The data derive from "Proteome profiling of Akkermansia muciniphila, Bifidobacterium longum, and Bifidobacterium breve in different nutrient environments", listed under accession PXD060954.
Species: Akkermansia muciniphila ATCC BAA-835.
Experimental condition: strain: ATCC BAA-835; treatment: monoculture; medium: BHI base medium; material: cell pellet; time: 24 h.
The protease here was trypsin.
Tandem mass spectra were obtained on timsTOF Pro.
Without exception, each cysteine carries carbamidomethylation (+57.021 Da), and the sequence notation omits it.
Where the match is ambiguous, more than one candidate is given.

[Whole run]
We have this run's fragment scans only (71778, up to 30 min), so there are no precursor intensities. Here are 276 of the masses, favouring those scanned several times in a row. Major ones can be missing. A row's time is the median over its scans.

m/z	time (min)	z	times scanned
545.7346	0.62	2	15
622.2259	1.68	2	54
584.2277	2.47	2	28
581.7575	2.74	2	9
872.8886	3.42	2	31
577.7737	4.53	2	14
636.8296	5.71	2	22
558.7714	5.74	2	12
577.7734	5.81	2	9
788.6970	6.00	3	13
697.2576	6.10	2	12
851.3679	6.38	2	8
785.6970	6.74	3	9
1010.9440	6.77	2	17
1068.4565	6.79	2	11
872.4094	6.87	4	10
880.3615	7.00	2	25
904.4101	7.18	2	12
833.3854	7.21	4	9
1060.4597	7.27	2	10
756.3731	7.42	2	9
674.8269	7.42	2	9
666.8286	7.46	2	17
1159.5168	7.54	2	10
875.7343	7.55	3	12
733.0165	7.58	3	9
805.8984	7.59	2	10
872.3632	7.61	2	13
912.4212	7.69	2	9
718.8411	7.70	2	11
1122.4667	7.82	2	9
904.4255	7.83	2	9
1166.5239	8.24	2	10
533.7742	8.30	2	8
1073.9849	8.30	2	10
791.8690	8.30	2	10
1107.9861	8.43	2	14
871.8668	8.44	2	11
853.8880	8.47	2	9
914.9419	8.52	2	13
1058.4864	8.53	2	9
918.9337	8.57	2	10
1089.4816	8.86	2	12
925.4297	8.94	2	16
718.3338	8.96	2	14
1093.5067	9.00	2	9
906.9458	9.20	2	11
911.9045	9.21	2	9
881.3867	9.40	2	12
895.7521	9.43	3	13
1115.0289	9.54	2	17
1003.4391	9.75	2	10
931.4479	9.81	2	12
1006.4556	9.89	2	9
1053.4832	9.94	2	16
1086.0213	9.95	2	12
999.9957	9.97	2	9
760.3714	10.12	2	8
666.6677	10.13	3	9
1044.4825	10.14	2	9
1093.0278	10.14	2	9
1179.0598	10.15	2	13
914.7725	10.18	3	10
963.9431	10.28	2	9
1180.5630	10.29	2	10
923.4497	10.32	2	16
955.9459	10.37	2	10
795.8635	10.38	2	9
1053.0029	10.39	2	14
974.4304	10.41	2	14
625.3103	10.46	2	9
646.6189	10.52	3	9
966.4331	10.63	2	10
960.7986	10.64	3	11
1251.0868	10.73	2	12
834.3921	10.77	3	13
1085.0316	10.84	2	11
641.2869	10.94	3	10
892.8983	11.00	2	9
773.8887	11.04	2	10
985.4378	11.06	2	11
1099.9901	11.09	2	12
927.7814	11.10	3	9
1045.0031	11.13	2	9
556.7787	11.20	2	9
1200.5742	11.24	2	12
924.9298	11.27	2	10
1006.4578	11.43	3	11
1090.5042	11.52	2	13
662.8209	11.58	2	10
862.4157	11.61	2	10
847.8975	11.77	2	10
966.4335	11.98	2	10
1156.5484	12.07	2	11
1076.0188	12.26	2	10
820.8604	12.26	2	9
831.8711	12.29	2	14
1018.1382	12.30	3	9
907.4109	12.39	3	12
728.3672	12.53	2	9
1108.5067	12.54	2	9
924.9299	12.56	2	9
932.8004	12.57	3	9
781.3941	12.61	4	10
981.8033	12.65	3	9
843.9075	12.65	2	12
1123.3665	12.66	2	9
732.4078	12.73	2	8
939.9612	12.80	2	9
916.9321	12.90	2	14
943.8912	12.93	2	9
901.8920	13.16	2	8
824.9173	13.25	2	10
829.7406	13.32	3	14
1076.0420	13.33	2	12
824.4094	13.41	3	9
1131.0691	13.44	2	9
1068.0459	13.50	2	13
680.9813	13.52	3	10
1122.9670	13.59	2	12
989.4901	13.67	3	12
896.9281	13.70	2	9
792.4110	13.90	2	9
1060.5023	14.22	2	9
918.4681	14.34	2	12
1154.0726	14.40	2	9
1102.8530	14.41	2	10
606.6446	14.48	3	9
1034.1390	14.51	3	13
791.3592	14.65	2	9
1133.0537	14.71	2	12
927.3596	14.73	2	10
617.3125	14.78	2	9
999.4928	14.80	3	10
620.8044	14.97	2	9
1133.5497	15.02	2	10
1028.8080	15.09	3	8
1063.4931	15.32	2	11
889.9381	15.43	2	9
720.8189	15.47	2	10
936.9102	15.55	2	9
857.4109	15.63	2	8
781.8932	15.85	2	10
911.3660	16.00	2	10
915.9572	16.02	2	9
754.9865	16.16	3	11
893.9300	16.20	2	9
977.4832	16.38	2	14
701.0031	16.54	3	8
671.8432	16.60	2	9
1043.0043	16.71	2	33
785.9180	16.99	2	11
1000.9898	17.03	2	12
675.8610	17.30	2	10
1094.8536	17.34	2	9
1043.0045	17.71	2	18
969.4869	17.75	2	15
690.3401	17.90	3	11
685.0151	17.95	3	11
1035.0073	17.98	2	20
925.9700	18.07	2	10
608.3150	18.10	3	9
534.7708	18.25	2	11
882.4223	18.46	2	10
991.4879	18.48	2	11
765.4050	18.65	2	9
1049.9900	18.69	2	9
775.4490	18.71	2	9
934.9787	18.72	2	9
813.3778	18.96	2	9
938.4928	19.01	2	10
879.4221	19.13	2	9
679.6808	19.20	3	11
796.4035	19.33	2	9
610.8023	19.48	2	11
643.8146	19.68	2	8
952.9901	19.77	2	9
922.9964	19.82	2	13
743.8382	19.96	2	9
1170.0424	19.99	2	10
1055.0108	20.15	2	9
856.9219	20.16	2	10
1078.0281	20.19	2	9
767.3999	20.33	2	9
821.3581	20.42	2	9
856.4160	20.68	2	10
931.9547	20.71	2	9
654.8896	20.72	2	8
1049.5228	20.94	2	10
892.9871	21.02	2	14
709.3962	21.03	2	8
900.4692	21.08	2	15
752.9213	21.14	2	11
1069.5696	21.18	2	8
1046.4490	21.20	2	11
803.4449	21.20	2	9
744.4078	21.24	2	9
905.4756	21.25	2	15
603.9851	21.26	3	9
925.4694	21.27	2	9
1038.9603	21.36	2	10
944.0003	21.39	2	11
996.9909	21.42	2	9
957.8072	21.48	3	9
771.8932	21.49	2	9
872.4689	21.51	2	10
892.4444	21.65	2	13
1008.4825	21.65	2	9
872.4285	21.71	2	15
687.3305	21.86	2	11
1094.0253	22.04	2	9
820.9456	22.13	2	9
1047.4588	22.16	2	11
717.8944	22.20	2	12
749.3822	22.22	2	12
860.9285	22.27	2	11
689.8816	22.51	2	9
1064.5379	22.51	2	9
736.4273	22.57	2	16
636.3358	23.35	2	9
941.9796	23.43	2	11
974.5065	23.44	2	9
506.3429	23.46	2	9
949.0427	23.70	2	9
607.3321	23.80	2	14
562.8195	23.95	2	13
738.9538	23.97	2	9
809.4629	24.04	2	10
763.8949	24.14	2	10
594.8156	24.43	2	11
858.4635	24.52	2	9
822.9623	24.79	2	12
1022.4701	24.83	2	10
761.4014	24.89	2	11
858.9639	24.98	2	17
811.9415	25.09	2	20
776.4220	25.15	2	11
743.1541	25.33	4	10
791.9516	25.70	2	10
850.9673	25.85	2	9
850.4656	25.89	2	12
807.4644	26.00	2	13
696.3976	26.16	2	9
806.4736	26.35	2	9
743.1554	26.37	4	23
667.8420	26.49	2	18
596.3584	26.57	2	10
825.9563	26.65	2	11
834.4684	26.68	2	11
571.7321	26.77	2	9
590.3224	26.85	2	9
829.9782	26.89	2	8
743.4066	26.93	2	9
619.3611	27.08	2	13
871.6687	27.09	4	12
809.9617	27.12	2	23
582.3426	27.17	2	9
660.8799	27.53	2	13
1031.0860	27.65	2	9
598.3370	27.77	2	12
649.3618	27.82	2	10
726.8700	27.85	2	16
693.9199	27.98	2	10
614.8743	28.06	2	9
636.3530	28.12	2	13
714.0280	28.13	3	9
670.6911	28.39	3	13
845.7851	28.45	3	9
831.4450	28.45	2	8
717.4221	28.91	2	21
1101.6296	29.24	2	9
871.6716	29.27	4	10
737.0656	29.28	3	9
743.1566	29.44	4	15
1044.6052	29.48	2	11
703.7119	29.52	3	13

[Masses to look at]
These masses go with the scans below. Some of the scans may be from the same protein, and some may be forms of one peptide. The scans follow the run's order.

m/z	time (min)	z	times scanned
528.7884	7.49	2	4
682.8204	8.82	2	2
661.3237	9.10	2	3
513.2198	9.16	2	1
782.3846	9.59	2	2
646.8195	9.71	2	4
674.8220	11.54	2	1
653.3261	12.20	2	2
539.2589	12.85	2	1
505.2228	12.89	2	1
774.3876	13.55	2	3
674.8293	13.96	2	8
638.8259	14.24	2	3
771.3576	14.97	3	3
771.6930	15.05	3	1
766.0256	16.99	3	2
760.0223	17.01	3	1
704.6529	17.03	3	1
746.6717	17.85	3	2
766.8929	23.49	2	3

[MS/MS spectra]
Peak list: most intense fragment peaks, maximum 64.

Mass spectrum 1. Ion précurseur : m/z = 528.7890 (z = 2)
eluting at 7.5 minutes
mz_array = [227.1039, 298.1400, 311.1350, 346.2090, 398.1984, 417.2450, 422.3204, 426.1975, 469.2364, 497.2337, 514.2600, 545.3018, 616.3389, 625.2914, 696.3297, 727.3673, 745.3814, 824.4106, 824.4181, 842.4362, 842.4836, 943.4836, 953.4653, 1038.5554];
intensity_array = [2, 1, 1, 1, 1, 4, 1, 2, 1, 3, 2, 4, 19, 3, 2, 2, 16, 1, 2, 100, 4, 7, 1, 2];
Peptide call: LTPEAQAQAK (confident)
From: Uncharacterized protein (Amuc_0513, B2UNY1)
Peak labels: 842.44 (y8); 616.34 (y6); 745.38 (y7); 943.48 (y9); 417.25 (y4); 545.30 (y5); 625.29 (PEAQAQ internal); 497.23 (PEAQA internal); 426.20 (PEAQ internal); 824.42 (y8-18); 727.37 (y7-18); 227.10 (PE internal); 346.21 (y3); 298.14 (PEA internal)

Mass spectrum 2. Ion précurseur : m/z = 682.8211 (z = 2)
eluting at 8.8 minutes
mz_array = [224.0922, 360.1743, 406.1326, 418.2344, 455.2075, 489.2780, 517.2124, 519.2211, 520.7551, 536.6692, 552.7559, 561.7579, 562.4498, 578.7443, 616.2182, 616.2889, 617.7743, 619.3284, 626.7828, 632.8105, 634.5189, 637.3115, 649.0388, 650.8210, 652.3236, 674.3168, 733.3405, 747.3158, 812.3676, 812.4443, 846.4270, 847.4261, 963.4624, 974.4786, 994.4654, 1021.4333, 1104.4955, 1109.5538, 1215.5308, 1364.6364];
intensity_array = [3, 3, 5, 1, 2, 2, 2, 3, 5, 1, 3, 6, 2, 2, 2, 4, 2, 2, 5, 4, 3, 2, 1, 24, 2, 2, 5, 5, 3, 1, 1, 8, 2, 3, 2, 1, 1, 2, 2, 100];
Peptide call: LEEM(ox)LDEAKDR (probable)
From: Uncharacterized protein (Amuc_0513, B2UNY1)
Peak labels: 1364.64 (precursor); 650.82 (precursor-64^2+); 561.76 (y9^2+); 747.32 (b6); 733.34 (y6); 519.22 (b4); 812.37 (b7-64); 552.76 (y9-18^2+); 489.28 (y4); 674.32 (precursor-17^2+); 617.77 (y10-17^2+); 455.21 (b4-64); 1104.50 (y9-18); 846.43 (y7); 418.23 (y3)

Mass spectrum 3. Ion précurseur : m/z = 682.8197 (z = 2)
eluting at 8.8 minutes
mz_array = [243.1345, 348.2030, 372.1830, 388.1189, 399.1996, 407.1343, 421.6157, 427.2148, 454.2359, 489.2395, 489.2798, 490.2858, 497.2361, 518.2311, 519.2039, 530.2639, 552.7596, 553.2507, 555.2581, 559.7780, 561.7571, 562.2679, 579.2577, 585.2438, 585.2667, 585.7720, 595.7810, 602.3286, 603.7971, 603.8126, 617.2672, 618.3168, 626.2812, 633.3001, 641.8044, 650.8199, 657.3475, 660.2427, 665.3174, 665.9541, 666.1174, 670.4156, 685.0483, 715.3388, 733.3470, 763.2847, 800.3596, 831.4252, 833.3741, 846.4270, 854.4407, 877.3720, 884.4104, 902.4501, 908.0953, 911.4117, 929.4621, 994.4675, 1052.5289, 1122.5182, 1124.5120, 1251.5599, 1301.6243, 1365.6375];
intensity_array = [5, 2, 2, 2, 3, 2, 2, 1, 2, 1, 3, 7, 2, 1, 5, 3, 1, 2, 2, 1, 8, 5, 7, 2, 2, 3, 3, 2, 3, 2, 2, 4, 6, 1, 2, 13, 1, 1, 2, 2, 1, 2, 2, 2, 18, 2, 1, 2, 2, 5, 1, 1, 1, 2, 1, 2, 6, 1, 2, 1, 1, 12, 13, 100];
The same precursor as scan 2 and at about the same time. Shared peaks include scan 2's y4, y6, y7 and y9^2+.
Peptide call: LEEM(ox)LDEAKDR (confident)
From: Uncharacterized protein (Amuc_0513, B2UNY1)
Peak labels: 733.35 (y6); 650.82 (precursor-64^2+); 1251.56 (y10); 561.76 (y9^2+); 626.28 (y10^2+); 846.43 (y7); 519.20 (b4); 243.13 (b2); 618.32 (y5); 489.28 (y4); 553.25 (y9-17^2+); 617.27 (y10-18^2+); 372.18 (b3); 715.34 (y6-18); 497.24 (y8^2+); 552.76 (y9-18^2+); 1122.52 (y9)

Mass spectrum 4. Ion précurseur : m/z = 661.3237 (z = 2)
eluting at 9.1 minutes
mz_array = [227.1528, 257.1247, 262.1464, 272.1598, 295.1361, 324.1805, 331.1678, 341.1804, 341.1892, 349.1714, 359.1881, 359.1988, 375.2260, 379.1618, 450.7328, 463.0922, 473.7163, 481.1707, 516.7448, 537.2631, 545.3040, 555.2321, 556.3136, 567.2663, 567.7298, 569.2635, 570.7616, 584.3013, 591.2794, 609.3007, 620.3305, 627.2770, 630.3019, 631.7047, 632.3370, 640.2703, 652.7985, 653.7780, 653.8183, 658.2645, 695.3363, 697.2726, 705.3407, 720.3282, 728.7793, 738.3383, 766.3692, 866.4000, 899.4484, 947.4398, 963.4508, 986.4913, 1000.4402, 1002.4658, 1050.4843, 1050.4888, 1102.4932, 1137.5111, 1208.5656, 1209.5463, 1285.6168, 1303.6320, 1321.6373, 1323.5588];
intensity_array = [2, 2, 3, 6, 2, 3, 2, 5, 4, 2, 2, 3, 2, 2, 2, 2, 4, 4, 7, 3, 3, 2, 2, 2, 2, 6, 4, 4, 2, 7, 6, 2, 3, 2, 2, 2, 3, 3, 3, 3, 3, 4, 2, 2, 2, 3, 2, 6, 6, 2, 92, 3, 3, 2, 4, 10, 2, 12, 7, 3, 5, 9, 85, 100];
Peptide call: IASSPQESM(ox)LSR (confident)
From: Uncharacterized protein (Amuc_0513, B2UNY1)
Peak labels: 963.45 (y8); 1321.64 (precursor); 1137.51 (y10); 1050.49 (y9); 516.74 (y9-18^2+); 609.30 (y5); 1208.57 (y11); 899.45 (y8-64); 272.16 (b3); 866.40 (y7); 569.26 (y10^2+); 341.18 (b4-18); 473.72 (y8-17^2+); 584.30 (b6); 986.49 (y9-64); 262.15 (y2); 545.30 (y5-64); 695.34 (b7-18); 738.34 (y6); 537.26 (y10-64^2+); 652.80 (precursor-17^2+); 359.19 (b4); 567.27 (b6-17); 720.33 (y6-18)

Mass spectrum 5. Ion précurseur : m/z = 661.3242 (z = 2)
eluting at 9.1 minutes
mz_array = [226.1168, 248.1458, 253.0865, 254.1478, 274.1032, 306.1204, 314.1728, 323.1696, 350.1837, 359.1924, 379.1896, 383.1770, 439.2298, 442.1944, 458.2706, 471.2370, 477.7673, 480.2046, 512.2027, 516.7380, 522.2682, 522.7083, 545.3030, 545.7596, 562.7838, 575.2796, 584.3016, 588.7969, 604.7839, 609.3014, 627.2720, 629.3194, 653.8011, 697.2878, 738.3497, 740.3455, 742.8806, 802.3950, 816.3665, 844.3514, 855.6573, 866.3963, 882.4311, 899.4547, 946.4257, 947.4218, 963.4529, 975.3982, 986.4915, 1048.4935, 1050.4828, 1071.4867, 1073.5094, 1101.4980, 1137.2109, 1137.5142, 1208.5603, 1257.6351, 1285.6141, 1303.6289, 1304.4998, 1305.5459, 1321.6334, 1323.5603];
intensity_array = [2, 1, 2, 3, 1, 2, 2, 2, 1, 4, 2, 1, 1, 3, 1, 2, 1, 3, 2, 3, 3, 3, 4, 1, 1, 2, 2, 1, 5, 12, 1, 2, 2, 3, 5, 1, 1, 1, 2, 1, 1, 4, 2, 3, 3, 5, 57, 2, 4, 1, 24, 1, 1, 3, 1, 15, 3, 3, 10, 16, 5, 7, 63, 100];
The same precursor as scan 4 and at about the same time. The peaks in common include that scan's b6, y5, y6, y7, y8, y9, y10 and y11.
Peptide call: IASSPQESM(ox)LSR (confident)
From: Uncharacterized protein (Amuc_0513, B2UNY1)
Peak labels: 1321.63 (precursor); 963.45 (y8); 1050.48 (y9); 1137.51 (y10); 609.30 (y5); 738.35 (y6); 604.78 (y11^2+); 947.42 (b9); 866.40 (y7); 545.30 (y5-64); 359.19 (b4); 986.49 (y9-64); 442.19 (SPQE internal); 522.27 (y4); 516.74 (y9-18^2+); 946.43 (y8-17); 899.45 (y8-64); 1208.56 (y11); 254.15 (b3-18); 629.32 (precursor-64^2+); 584.30 (b6); 458.27 (y4-64)

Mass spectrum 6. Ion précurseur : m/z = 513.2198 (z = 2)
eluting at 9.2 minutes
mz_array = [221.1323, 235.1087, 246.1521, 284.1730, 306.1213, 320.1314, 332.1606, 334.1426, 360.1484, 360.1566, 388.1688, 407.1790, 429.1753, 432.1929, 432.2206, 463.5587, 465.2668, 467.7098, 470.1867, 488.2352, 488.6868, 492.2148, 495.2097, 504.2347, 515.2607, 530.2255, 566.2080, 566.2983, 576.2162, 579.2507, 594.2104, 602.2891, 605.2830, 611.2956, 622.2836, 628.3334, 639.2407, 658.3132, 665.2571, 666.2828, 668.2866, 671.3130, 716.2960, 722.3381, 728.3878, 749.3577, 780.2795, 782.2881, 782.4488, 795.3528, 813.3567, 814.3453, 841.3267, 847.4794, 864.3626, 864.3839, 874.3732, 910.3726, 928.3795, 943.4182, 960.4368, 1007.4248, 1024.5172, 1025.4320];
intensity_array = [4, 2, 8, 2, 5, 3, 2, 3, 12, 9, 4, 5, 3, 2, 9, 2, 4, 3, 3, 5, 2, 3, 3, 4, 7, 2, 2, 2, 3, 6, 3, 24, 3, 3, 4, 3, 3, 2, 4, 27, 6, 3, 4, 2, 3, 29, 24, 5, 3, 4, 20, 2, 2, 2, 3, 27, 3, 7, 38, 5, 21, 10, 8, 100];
Peptide call: PDFSM(ox)ADAR (confident)
From: Uncharacterized protein (Amuc_0513, B2UNY1)
Peak labels: 1025.43 (precursor); 928.38 (y8); 749.36 (y7-64); 864.38 (y8-64); 666.28 (y6); 602.29 (y6-64); 780.28 (b7); 813.36 (y7); 360.16 (b3); 432.22 (y4); 246.15 (y2); 910.37 (y8-18); 579.25 (y5); 407.18 (y7^2+); 795.35 (y7-18); 665.26 (b6); 429.18 (b4-18); 576.22 (b5-18); 594.21 (b5); 530.23 (b5-64); 332.16 (a3)

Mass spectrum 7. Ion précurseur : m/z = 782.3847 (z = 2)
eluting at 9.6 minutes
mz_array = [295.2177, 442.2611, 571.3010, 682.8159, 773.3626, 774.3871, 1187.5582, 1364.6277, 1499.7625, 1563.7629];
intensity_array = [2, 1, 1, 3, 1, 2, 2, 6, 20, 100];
Peptide call: AKLEEM(ox)LDEAKDR (probable)
From: Uncharacterized protein (Amuc_0513, B2UNY1)
Peak labels: 1563.76 (precursor); 1364.63 (y11); 682.82 (y11^2+); 1187.56 (y10-64); 295.22 (b3-18); 571.30 (b5); 442.26 (b4)

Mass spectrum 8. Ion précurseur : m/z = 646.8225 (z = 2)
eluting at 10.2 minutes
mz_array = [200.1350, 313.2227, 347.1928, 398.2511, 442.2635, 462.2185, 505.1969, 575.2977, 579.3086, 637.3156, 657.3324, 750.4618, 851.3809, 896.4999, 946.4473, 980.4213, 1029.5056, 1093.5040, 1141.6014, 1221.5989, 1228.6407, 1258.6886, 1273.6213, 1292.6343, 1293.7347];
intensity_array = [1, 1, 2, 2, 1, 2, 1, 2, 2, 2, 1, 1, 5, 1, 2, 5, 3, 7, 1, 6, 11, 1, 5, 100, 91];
Peptide call: AKLEEM(ox)LDEAK (probable)
From: Uncharacterized protein (Amuc_0513, B2UNY1)
Peak labels: 1292.63 (precursor); 1093.50 (y9); 1221.60 (y10); 980.42 (y8); 851.38 (y7); 1029.51 (y9-64); 347.19 (y3); 462.22 (y4); 575.30 (y5); 946.45 (b8); 313.22 (b3); 442.26 (b4)

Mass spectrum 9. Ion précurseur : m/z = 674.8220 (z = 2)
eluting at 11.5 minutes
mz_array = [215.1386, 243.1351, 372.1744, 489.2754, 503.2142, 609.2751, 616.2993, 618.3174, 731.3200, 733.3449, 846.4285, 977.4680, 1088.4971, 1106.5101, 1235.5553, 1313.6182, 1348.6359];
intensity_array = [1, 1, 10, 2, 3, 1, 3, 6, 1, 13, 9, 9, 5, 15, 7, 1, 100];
Relative to scan 3, this peptide measures about 16.00 Da lighter. The peaks in common include scan 3's b2, b3, y4, y5, y6 and y7. Shifted by that mass: that scan's b4 to 503.21, y9 to 1106.51, y10 to 1235.56.
Peptide call: LEEMLDEAKDR (confident)
From: Uncharacterized protein (Amuc_0513, B2UNY1)
Peak labels: 1348.64 (precursor); 1106.51 (y9); 733.34 (y6); 372.17 (b3); 846.43 (y7); 977.47 (y8); 1235.56 (y10); 618.32 (y5); 1088.50 (y9-18); 503.21 (b4); 616.30 (b5); 489.28 (y4); 243.14 (b2); 215.14 (a2); 609.28 (y10-18^2+); 731.32 (b6)

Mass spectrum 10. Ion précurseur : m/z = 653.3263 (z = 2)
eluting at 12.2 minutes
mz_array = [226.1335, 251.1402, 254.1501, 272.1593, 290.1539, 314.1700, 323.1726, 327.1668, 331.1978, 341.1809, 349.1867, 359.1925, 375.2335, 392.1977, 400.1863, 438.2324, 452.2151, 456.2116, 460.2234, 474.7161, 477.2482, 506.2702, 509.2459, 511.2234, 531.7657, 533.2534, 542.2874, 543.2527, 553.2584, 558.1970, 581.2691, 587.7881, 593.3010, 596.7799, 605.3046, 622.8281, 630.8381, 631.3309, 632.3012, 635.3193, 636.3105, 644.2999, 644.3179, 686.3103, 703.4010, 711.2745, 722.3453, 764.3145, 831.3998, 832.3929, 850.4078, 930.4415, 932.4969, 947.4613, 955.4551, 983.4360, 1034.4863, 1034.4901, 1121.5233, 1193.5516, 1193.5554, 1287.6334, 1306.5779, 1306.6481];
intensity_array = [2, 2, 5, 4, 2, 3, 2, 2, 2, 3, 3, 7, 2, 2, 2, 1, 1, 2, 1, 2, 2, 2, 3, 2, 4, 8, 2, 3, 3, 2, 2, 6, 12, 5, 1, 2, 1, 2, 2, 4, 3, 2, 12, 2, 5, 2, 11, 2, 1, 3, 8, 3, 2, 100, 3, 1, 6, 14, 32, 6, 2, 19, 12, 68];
Relative to scan 4, the neutral mass is about 15.99 Da lighter. Shared peaks include that scan's b3 and b4. Moved by the same mass: that scan's y5 to 593.30, y6 to 722.35, y7 to 850.41, y8 to 947.46, y9 to 1034.49.
Peptide call: IASSPQESMLSR (confident)
From: Uncharacterized protein (Amuc_0513, B2UNY1)
Peak labels: 947.46 (y8); 1121.52 (y10); 1034.49 (y9); 644.32 (precursor-18^2+); 593.30 (y5); 722.35 (y6); 850.41 (y7); 359.19 (b4); 587.79 (y11-18^2+); 596.78 (y11^2+); 254.15 (b3-18); 272.16 (b3); 832.39 (y7-18); 930.44 (y8-17); 341.18 (b4-18); 375.23 (y3); 506.27 (y4); 686.31 (PQESML internal); 331.20 (a4); 438.23 (b5-18)

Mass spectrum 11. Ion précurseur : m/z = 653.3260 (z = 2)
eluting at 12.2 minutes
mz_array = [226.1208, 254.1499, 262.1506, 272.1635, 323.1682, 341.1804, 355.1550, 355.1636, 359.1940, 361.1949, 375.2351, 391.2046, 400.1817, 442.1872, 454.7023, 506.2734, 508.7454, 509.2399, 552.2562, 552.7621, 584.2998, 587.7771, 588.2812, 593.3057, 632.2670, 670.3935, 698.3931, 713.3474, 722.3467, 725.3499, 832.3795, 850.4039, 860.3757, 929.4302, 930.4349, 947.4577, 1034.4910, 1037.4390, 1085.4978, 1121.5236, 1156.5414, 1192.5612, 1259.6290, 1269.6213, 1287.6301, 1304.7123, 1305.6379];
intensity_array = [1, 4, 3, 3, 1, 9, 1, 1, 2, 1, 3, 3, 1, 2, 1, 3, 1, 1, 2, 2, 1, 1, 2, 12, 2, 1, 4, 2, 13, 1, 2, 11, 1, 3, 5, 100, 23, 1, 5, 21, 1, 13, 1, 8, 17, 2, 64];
The same precursor as scan 10 and at about the same time. The peaks in common include that scan's y3, y4, y5, y6, y7, y8, y9 and y10.
Peptide call: IASSPQESMLSR (confident)
From: Uncharacterized protein (Amuc_0513, B2UNY1)
Peak labels: 947.46 (y8); 1305.64 (precursor); 1034.49 (y9); 1121.52 (y10); 722.35 (y6); 1192.56 (y11); 593.31 (y5); 850.40 (y7); 341.18 (b4-18); 930.43 (y8-17); 254.15 (b3-18); 375.24 (y3); 272.16 (b3); 506.27 (y4); 262.15 (y2); 713.35 (b7); 552.76 (y10-18^2+ 13C); 359.19 (b4); 552.26 (y10-18^2+); 508.75 (y9-18^2+); 355.16 (PQE internal); 587.78 (y11-18^2+); 584.30 (b6); 400.18 (SSPQ internal); 509.24 (y9-17^2+)

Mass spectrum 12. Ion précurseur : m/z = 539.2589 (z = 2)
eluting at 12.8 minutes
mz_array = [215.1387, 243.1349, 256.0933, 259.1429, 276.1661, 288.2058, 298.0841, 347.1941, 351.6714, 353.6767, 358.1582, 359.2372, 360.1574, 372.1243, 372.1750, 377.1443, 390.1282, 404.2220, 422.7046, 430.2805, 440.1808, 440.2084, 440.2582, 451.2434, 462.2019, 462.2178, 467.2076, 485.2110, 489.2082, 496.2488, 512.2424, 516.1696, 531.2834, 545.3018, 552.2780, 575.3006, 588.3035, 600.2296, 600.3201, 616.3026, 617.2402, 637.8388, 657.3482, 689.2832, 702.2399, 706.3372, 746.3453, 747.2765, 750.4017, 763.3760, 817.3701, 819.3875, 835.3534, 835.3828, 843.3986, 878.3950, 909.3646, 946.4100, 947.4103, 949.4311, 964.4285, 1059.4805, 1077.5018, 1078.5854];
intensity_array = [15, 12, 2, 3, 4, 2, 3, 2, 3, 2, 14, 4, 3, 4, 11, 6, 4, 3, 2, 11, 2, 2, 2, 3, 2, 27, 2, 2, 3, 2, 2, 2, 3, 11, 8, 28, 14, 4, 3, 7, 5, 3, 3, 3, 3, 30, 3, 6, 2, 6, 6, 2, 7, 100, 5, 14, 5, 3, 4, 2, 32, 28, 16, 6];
Relative to scan 9, this peptide measures about 271.13 Da lighter. Recurring here: scan 9's b2, b3 and b5. Shifted by that mass: that scan's y5 to 347.19 (y3 here), y6 to 462.22 (y4 here), y7 to 575.30 (y5 here), y8 to 706.34 (y6 here), y9 to 835.38 (y7 here).
Peptide call: LEEMLDEAK (confident)
From: Uncharacterized protein (Amuc_0513, B2UNY1)
Peak labels: 835.38 (y7); 964.43 (y8); 706.34 (y6); 575.30 (y5); 462.22 (y4); 215.14 (a2); 358.16 (LDE internal); 588.30 (a5); 243.13 (b2); 372.18 (b3); 616.30 (b5); 817.37 (y7-18); 947.41 (y8-17); 946.41 (y8-18); 360.16 (MLD internal); 347.19 (y3); 353.68 (y6^2+); 485.21 (b4-18)

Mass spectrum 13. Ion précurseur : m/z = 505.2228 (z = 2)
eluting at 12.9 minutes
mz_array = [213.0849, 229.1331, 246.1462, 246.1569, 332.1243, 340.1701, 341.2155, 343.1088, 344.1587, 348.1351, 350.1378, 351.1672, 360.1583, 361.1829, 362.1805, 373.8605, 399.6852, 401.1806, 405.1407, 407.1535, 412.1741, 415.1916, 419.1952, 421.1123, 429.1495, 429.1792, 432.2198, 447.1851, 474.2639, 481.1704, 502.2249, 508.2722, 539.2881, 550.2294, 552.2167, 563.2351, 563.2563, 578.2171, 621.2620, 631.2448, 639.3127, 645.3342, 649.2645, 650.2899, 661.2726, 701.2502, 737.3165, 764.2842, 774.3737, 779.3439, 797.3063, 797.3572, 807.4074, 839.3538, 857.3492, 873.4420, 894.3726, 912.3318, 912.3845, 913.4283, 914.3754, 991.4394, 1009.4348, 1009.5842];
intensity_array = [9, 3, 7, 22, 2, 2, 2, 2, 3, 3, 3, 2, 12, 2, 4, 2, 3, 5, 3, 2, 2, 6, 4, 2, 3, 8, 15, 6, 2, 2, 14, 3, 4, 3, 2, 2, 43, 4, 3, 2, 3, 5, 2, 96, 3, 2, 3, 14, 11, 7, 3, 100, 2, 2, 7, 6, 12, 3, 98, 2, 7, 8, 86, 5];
Compared with scan 6, the neutral mass is about 15.99 Da lighter. Recurring here: scan 6's b3, y2 and y4. Shifted by that mass: that scan's b5 to 578.22, b6 to 649.26, b7 to 764.28, y5 to 563.26, y6 to 650.29.
Peptide call: PDFSMADAR (confident)
From: Uncharacterized protein (Amuc_0513, B2UNY1)
Peak labels: 797.36 (y7); 912.38 (y8); 650.29 (y6); 1009.43 (precursor); 563.26 (y5); 246.16 (y2); 432.22 (y4); 764.28 (b7); 360.16 (b3); 894.37 (y8-18); 213.08 (b2); 429.18 (b4-18); 779.34 (y7-18); 415.19 (y4-17); 447.19 (b4); 578.22 (b5); 344.16 (y3-17); 550.23 (a5); 405.14 (SMAD internal); 229.13 (y2-17); 649.26 (b6); 361.18 (y3); 481.17 (DFSM internal); 631.24 (b6-18)

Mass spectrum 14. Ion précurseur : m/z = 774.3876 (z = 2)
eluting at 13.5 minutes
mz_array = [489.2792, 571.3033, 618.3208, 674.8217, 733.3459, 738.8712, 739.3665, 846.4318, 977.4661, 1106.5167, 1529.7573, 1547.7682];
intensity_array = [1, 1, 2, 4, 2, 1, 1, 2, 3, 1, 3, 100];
Relative to scan 9, this peptide measures about 199.13 Da heavier. Shared peaks include that scan's y4, y5, y6, y7, y8 and y9. Shifted by that mass: scan 9's b3 to 571.30 (b5 here).
Peptide call: AKLEEMLDEAKDR (probable)
From: Uncharacterized protein (Amuc_0513, B2UNY1)
Peak labels: 1547.77 (precursor); 674.82 (y11^2+); 977.47 (y8); 618.32 (y5); 846.43 (y7); 733.35 (y6); 1106.52 (y9); 571.30 (b5); 739.37 (y12^2+ 13C); 489.28 (y4); 738.87 (y12^2+)

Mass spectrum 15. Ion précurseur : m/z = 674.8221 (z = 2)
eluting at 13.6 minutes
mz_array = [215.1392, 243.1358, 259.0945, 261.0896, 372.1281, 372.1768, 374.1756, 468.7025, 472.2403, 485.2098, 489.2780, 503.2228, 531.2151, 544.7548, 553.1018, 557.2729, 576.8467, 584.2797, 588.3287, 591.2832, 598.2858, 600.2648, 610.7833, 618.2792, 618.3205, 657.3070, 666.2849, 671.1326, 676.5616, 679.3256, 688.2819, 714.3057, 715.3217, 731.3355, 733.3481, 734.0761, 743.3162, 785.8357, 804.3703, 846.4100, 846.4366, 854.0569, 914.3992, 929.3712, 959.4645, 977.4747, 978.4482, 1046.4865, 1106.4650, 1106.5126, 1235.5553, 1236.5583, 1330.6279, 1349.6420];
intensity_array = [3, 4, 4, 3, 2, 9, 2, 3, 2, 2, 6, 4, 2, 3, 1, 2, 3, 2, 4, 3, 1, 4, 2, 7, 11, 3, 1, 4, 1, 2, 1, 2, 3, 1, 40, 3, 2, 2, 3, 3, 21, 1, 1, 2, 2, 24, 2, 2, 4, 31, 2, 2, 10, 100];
Same precursor as scan 9, but 2 min later. The peaks in common include that scan's b6, y4, y5, y6, y7, y8, y9 and y10.
Peptide call: LEEMLDEAKDR (confident)
From: Uncharacterized protein (Amuc_0513, B2UNY1)
Peak labels: 733.35 (y6); 1106.51 (y9); 977.47 (y8); 846.44 (y7); 618.32 (y5); 372.18 (b3); 618.28 (y10^2+); 489.28 (y4); 503.22 (b4); 243.14 (b2); 259.09 (EE internal); 215.14 (a2); 544.75 (y9-18^2+); 261.09 (EM internal); 374.18 (EML internal); 1236.56 (y10 13C); 1235.56 (y10); 959.46 (y8-18); 485.21 (b4-18); 731.34 (b6); 598.29 (b5-18)

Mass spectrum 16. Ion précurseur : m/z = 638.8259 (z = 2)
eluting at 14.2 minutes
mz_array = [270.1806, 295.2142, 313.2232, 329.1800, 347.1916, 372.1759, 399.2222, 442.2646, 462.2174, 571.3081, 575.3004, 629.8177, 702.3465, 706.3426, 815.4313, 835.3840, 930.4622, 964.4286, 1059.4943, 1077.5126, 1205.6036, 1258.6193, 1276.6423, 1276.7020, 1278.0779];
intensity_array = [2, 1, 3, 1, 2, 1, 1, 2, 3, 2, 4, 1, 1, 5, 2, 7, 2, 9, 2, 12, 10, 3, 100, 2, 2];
Against scan 8, the neutral mass is about 15.99 Da lighter. Shared peaks include that scan's b3, b4, y3, y4 and y5. Moved by the same mass: that scan's b8 to 930.46, y7 to 835.38, y8 to 964.43, y9 to 1077.51, y10 to 1205.60.
Peptide call: AKLEEMLDEAK (confident)
From: Uncharacterized protein (Amuc_0513, B2UNY1)
Peak labels: 1276.64 (precursor); 1077.51 (y9); 1205.60 (y10); 964.43 (y8); 835.38 (y7); 706.34 (y6); 575.30 (y5); 462.22 (y4); 313.22 (b3); 347.19 (y3); 815.43 (b7); 1059.49 (b9); 571.31 (b5); 442.26 (b4); 930.46 (b8); 702.35 (b6); 629.82 (precursor-18^2+); 372.18 (LEE internal); 329.18 (y3-18); 295.21 (b3-18)

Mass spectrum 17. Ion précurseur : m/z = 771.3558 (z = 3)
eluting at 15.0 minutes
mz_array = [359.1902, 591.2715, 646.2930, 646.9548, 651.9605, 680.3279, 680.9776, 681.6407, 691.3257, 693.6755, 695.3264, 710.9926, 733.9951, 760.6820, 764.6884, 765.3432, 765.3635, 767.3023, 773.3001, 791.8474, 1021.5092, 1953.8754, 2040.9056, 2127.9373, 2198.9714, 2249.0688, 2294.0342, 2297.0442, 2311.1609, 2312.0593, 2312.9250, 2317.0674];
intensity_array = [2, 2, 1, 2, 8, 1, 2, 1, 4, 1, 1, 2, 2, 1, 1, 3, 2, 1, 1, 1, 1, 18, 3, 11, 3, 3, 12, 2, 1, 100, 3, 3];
Compared with scan 5, the neutral mass is about 990.41 Da heavier. Recurring here: scan 5's b4. Shifted by that mass: that scan's y8 to 1953.88 (y17 here), y9 to 2040.91 (y18 here), y10 to 2127.94 (y19 here), y11 to 2198.97 (y20 here).
Peptide call: IASSPQESMLSRPDFSM(ox)ADAR (probable)
From: Uncharacterized protein (Amuc_0513, B2UNY1)
Peak labels: 2312.06 (precursor); 1953.88 (y17); 2127.94 (y19); 691.33 (y12^2+); 2040.91 (y18); 2198.97 (y20); 591.27 (y10^2+); 359.19 (b4); 680.98 (y18^3+); 791.85 (y14-17^2+)

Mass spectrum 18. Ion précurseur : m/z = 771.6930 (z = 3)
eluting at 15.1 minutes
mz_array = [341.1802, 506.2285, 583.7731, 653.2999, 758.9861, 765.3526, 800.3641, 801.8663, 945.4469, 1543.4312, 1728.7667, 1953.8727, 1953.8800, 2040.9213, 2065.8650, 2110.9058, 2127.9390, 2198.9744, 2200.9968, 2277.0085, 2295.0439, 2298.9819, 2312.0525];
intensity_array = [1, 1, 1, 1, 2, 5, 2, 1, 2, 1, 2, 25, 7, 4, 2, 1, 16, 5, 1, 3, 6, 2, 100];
Peptide call: IASSPQESMLSRPDFSM(ox)ADAR picked at isotope +1 (possible) or IASSPQESM(ox)LSRPDFSMADAR picked at isotope +1 (possible)
From: Uncharacterized protein (Amuc_0513, B2UNY1)
Peak labels for the first candidate: 2312.05 (precursor); 2127.94 (y19); 1953.88 (y17); 765.35 (precursor-18^3+); 2198.97 (y20); 2040.92 (y18); 1728.77 (y15); 341.18 (b4-18); 2110.91 (y19-17)

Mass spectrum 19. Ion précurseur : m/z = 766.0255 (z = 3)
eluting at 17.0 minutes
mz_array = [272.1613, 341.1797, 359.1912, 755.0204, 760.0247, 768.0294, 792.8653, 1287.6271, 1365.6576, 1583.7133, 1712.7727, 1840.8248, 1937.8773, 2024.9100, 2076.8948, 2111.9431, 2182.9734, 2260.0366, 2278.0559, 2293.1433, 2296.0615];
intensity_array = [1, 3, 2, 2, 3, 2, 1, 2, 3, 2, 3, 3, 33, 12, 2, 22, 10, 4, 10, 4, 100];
Compared with scan 17, the neutral mass is about 15.99 Da lighter. The peaks in common include scan 17's b4. Moved by the same mass: that scan's y17 to 1937.88, y18 to 2024.91, y19 to 2111.94, y20 to 2182.97.
Peptide call: IASSPQESMLSRPDFSMADAR (probable)
From: Uncharacterized protein (Amuc_0513, B2UNY1)
Peak labels: 2296.06 (precursor); 1937.88 (y17); 2111.94 (y19); 2024.91 (y18); 2182.97 (y20); 760.02 (precursor-18^3+); 1840.82 (y16); 1365.66 (y12); 341.18 (b4-18); 1712.77 (y15); 359.19 (b4); 1583.71 (y14); 1287.63 (b12); 272.16 (b3)

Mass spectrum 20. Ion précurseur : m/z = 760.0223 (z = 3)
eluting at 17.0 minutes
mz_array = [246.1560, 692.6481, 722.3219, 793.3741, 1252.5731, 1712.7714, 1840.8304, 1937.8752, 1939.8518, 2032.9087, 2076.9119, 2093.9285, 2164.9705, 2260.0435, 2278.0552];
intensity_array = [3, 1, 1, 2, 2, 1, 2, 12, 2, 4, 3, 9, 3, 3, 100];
Peptide call: IAS(-h2o)SPQESMLSRPDFSMADAR (unlikely) or IASS(-h2o)PQESMLSRPDFSMADAR (unlikely)
From: Uncharacterized protein (Amuc_0513, B2UNY1), if the peptide is right
Peak labels for the first candidate: 2278.06 (precursor); 1937.88 (y17); 2093.93 (y19); 2032.91 (b19); 2076.91 (y19-17); 246.16 (y2); 2164.97 (y20); 1840.83 (y16); 1252.57 (y11); 1712.77 (y15)

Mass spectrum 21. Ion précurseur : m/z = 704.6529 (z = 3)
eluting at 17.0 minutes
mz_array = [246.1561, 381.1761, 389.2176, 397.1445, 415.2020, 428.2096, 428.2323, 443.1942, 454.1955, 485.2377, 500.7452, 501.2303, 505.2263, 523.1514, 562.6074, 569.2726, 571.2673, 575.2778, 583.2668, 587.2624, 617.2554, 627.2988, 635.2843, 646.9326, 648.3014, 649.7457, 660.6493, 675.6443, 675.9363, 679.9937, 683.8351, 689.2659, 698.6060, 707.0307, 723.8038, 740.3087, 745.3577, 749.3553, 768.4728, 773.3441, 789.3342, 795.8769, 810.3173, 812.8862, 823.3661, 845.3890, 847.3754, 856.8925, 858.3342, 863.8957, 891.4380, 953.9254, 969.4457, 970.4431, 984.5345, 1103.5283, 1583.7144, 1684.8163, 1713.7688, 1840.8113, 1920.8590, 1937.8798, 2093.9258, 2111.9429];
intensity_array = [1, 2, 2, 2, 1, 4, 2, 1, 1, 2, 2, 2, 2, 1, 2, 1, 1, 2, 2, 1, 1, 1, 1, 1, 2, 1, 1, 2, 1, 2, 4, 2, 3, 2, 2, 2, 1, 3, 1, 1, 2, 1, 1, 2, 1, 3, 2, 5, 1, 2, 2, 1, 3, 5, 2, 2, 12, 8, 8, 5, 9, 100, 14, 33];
Against scan 19, this peptide measures about 184.12 Da lighter. Shared peaks include scan 19's y14, y16 and y17. Moved by the same mass: that scan's b12 to 1103.53 (b10 here).
Peptide call: SSPQESMLSRPDFSMADAR (likely)
From: Uncharacterized protein (Amuc_0513, B2UNY1), if the peptide is right
Peak labels: 1937.88 (y17); 2111.94 (precursor); 1583.71 (y14); 1920.86 (y17-17); 1840.81 (y16); 856.89 (y15^2+); 969.45 (y17^2+); 505.23 (y9^2+); 1103.53 (b10); 583.27 (y10^2+); 675.64 (y18^3+); 246.16 (y2)

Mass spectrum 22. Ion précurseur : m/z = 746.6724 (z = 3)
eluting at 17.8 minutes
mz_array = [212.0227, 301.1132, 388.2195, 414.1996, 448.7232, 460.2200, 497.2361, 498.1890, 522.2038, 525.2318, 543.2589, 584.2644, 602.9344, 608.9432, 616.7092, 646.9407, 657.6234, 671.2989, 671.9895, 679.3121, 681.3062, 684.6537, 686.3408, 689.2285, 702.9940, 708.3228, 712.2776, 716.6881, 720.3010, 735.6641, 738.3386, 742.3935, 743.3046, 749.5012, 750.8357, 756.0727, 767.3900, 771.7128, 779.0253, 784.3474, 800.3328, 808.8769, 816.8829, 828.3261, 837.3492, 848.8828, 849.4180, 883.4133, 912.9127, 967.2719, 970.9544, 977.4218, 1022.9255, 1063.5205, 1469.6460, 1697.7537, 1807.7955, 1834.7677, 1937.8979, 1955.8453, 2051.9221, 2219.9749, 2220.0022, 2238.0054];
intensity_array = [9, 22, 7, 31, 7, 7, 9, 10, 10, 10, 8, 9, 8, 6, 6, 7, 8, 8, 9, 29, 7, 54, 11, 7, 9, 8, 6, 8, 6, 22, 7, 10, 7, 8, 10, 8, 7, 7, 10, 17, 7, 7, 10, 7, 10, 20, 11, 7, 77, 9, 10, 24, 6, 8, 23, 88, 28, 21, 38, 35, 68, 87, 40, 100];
Peptide call: DANLQEDM(ox)ELHGMVSLYEK (likely) or DANLQEDMELHGM(ox)VSLYEK (unlikely)
From: Uncharacterized protein (Amuc_0513, B2UNY1)
Peak labels for the first candidate: 2238.01 (precursor); 912.91 (y15^2+); 2051.92 (y17); 684.65 (y17^3+); 1937.90 (y16); 414.20 (b4); 1807.80 (y15-17); 301.11 (b3); 848.88 (y14^2+); 784.35 (y13^2+); 525.23 (b5-17); 816.88 (y14-64^2+); 671.30 (b6); 1063.52 (y9); 800.33 (b14^2+)

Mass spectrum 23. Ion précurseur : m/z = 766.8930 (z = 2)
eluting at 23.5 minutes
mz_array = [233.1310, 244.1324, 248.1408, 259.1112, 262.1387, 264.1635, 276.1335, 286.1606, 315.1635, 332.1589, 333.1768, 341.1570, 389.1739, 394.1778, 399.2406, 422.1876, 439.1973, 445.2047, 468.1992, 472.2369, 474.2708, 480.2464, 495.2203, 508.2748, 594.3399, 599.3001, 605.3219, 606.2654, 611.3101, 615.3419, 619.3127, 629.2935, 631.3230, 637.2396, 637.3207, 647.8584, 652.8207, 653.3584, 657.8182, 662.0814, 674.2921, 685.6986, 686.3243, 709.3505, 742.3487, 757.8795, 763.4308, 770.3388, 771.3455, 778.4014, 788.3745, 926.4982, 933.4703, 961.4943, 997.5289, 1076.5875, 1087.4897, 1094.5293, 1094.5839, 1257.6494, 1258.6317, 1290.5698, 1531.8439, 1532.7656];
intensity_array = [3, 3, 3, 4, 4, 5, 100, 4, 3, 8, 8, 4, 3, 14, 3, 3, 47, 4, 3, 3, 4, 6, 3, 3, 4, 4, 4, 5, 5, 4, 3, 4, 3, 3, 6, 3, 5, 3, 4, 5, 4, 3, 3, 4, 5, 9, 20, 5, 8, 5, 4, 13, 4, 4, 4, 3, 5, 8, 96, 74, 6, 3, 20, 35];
Peptide call: FQYPAYGLLFADK (confident)
From: Uncharacterized protein (Amuc_0513, B2UNY1)
Peak labels: 276.13 (b2); 1094.58 (y10); 1257.65 (y11); 439.20 (b3); 1532.77 (precursor); 763.43 (y7); 926.50 (y8); 757.88 (precursor-18^2+); 332.16 (YPA internal); 333.18 (y3); 480.25 (y4); 770.34 (b6); 742.35 (a6); 259.11 (b2-17); 997.53 (y9); 262.14 (y2); 244.13 (y2-18); 248.14 (a2); 315.16 (y3-18); 1076.59 (y10-18); 495.22 (YPAY internal)

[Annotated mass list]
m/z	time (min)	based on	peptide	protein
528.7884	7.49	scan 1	LTPEAQAQAK	Uncharacterized protein (B2UNY1)
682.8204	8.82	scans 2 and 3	LEEM(ox)LDEAKDR	Uncharacterized protein (B2UNY1)
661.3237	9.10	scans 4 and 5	IASSPQESM(ox)LSR	Uncharacterized protein (B2UNY1)
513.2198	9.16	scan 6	PDFSM(ox)ADAR	Uncharacterized protein (B2UNY1)
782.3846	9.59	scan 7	AKLEEM(ox)LDEAKDR	Uncharacterized protein (B2UNY1)
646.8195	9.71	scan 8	AKLEEM(ox)LDEAK	Uncharacterized protein (B2UNY1)
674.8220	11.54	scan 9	LEEMLDEAKDR	Uncharacterized protein (B2UNY1)
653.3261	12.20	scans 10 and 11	IASSPQESMLSR	Uncharacterized protein (B2UNY1)
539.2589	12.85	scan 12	LEEMLDEAK	Uncharacterized protein (B2UNY1)
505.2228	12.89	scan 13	PDFSMADAR	Uncharacterized protein (B2UNY1)
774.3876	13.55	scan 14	AKLEEMLDEAKDR	Uncharacterized protein (B2UNY1)
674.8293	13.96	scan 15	LEEMLDEAKDR	Uncharacterized protein (B2UNY1)
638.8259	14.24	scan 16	AKLEEMLDEAK	Uncharacterized protein (B2UNY1)
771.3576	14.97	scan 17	IASSPQESMLSRPDFSM(ox)ADAR	Uncharacterized protein (B2UNY1)
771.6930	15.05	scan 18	IASSPQESMLSRPDFSM(ox)ADAR picked at isotope +1 (site uncertain)	Uncharacterized protein (B2UNY1)
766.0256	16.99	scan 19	IASSPQESMLSRPDFSMADAR	Uncharacterized protein (B2UNY1)
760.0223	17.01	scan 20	IAS(-h2o)SPQESMLSRPDFSMADAR (only a guess)	Uncharacterized protein (B2UNY1), if the peptide is right
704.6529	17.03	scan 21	SSPQESMLSRPDFSMADAR (uncertain)	Uncharacterized protein (B2UNY1), if the peptide is right
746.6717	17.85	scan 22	DANLQEDM(ox)ELHGMVSLYEK (site uncertain)	Uncharacterized protein (B2UNY1)
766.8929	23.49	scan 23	FQYPAYGLLFADK	Uncharacterized protein (B2UNY1)

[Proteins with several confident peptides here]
- Scans 1, 2, 3, 4, 5, 6, 7, 8, 9, 10, 11, 12, 13, 14, 15, 16, 17, 18, 19, 22 and 23: 10 peptides of Uncharacterized protein (Amuc_0513, B2UNY1). These scans cover residues 223-232, 237-255, 274-286 and 334-367 of its 733 residues. Scans 20 and 21 may belong here too.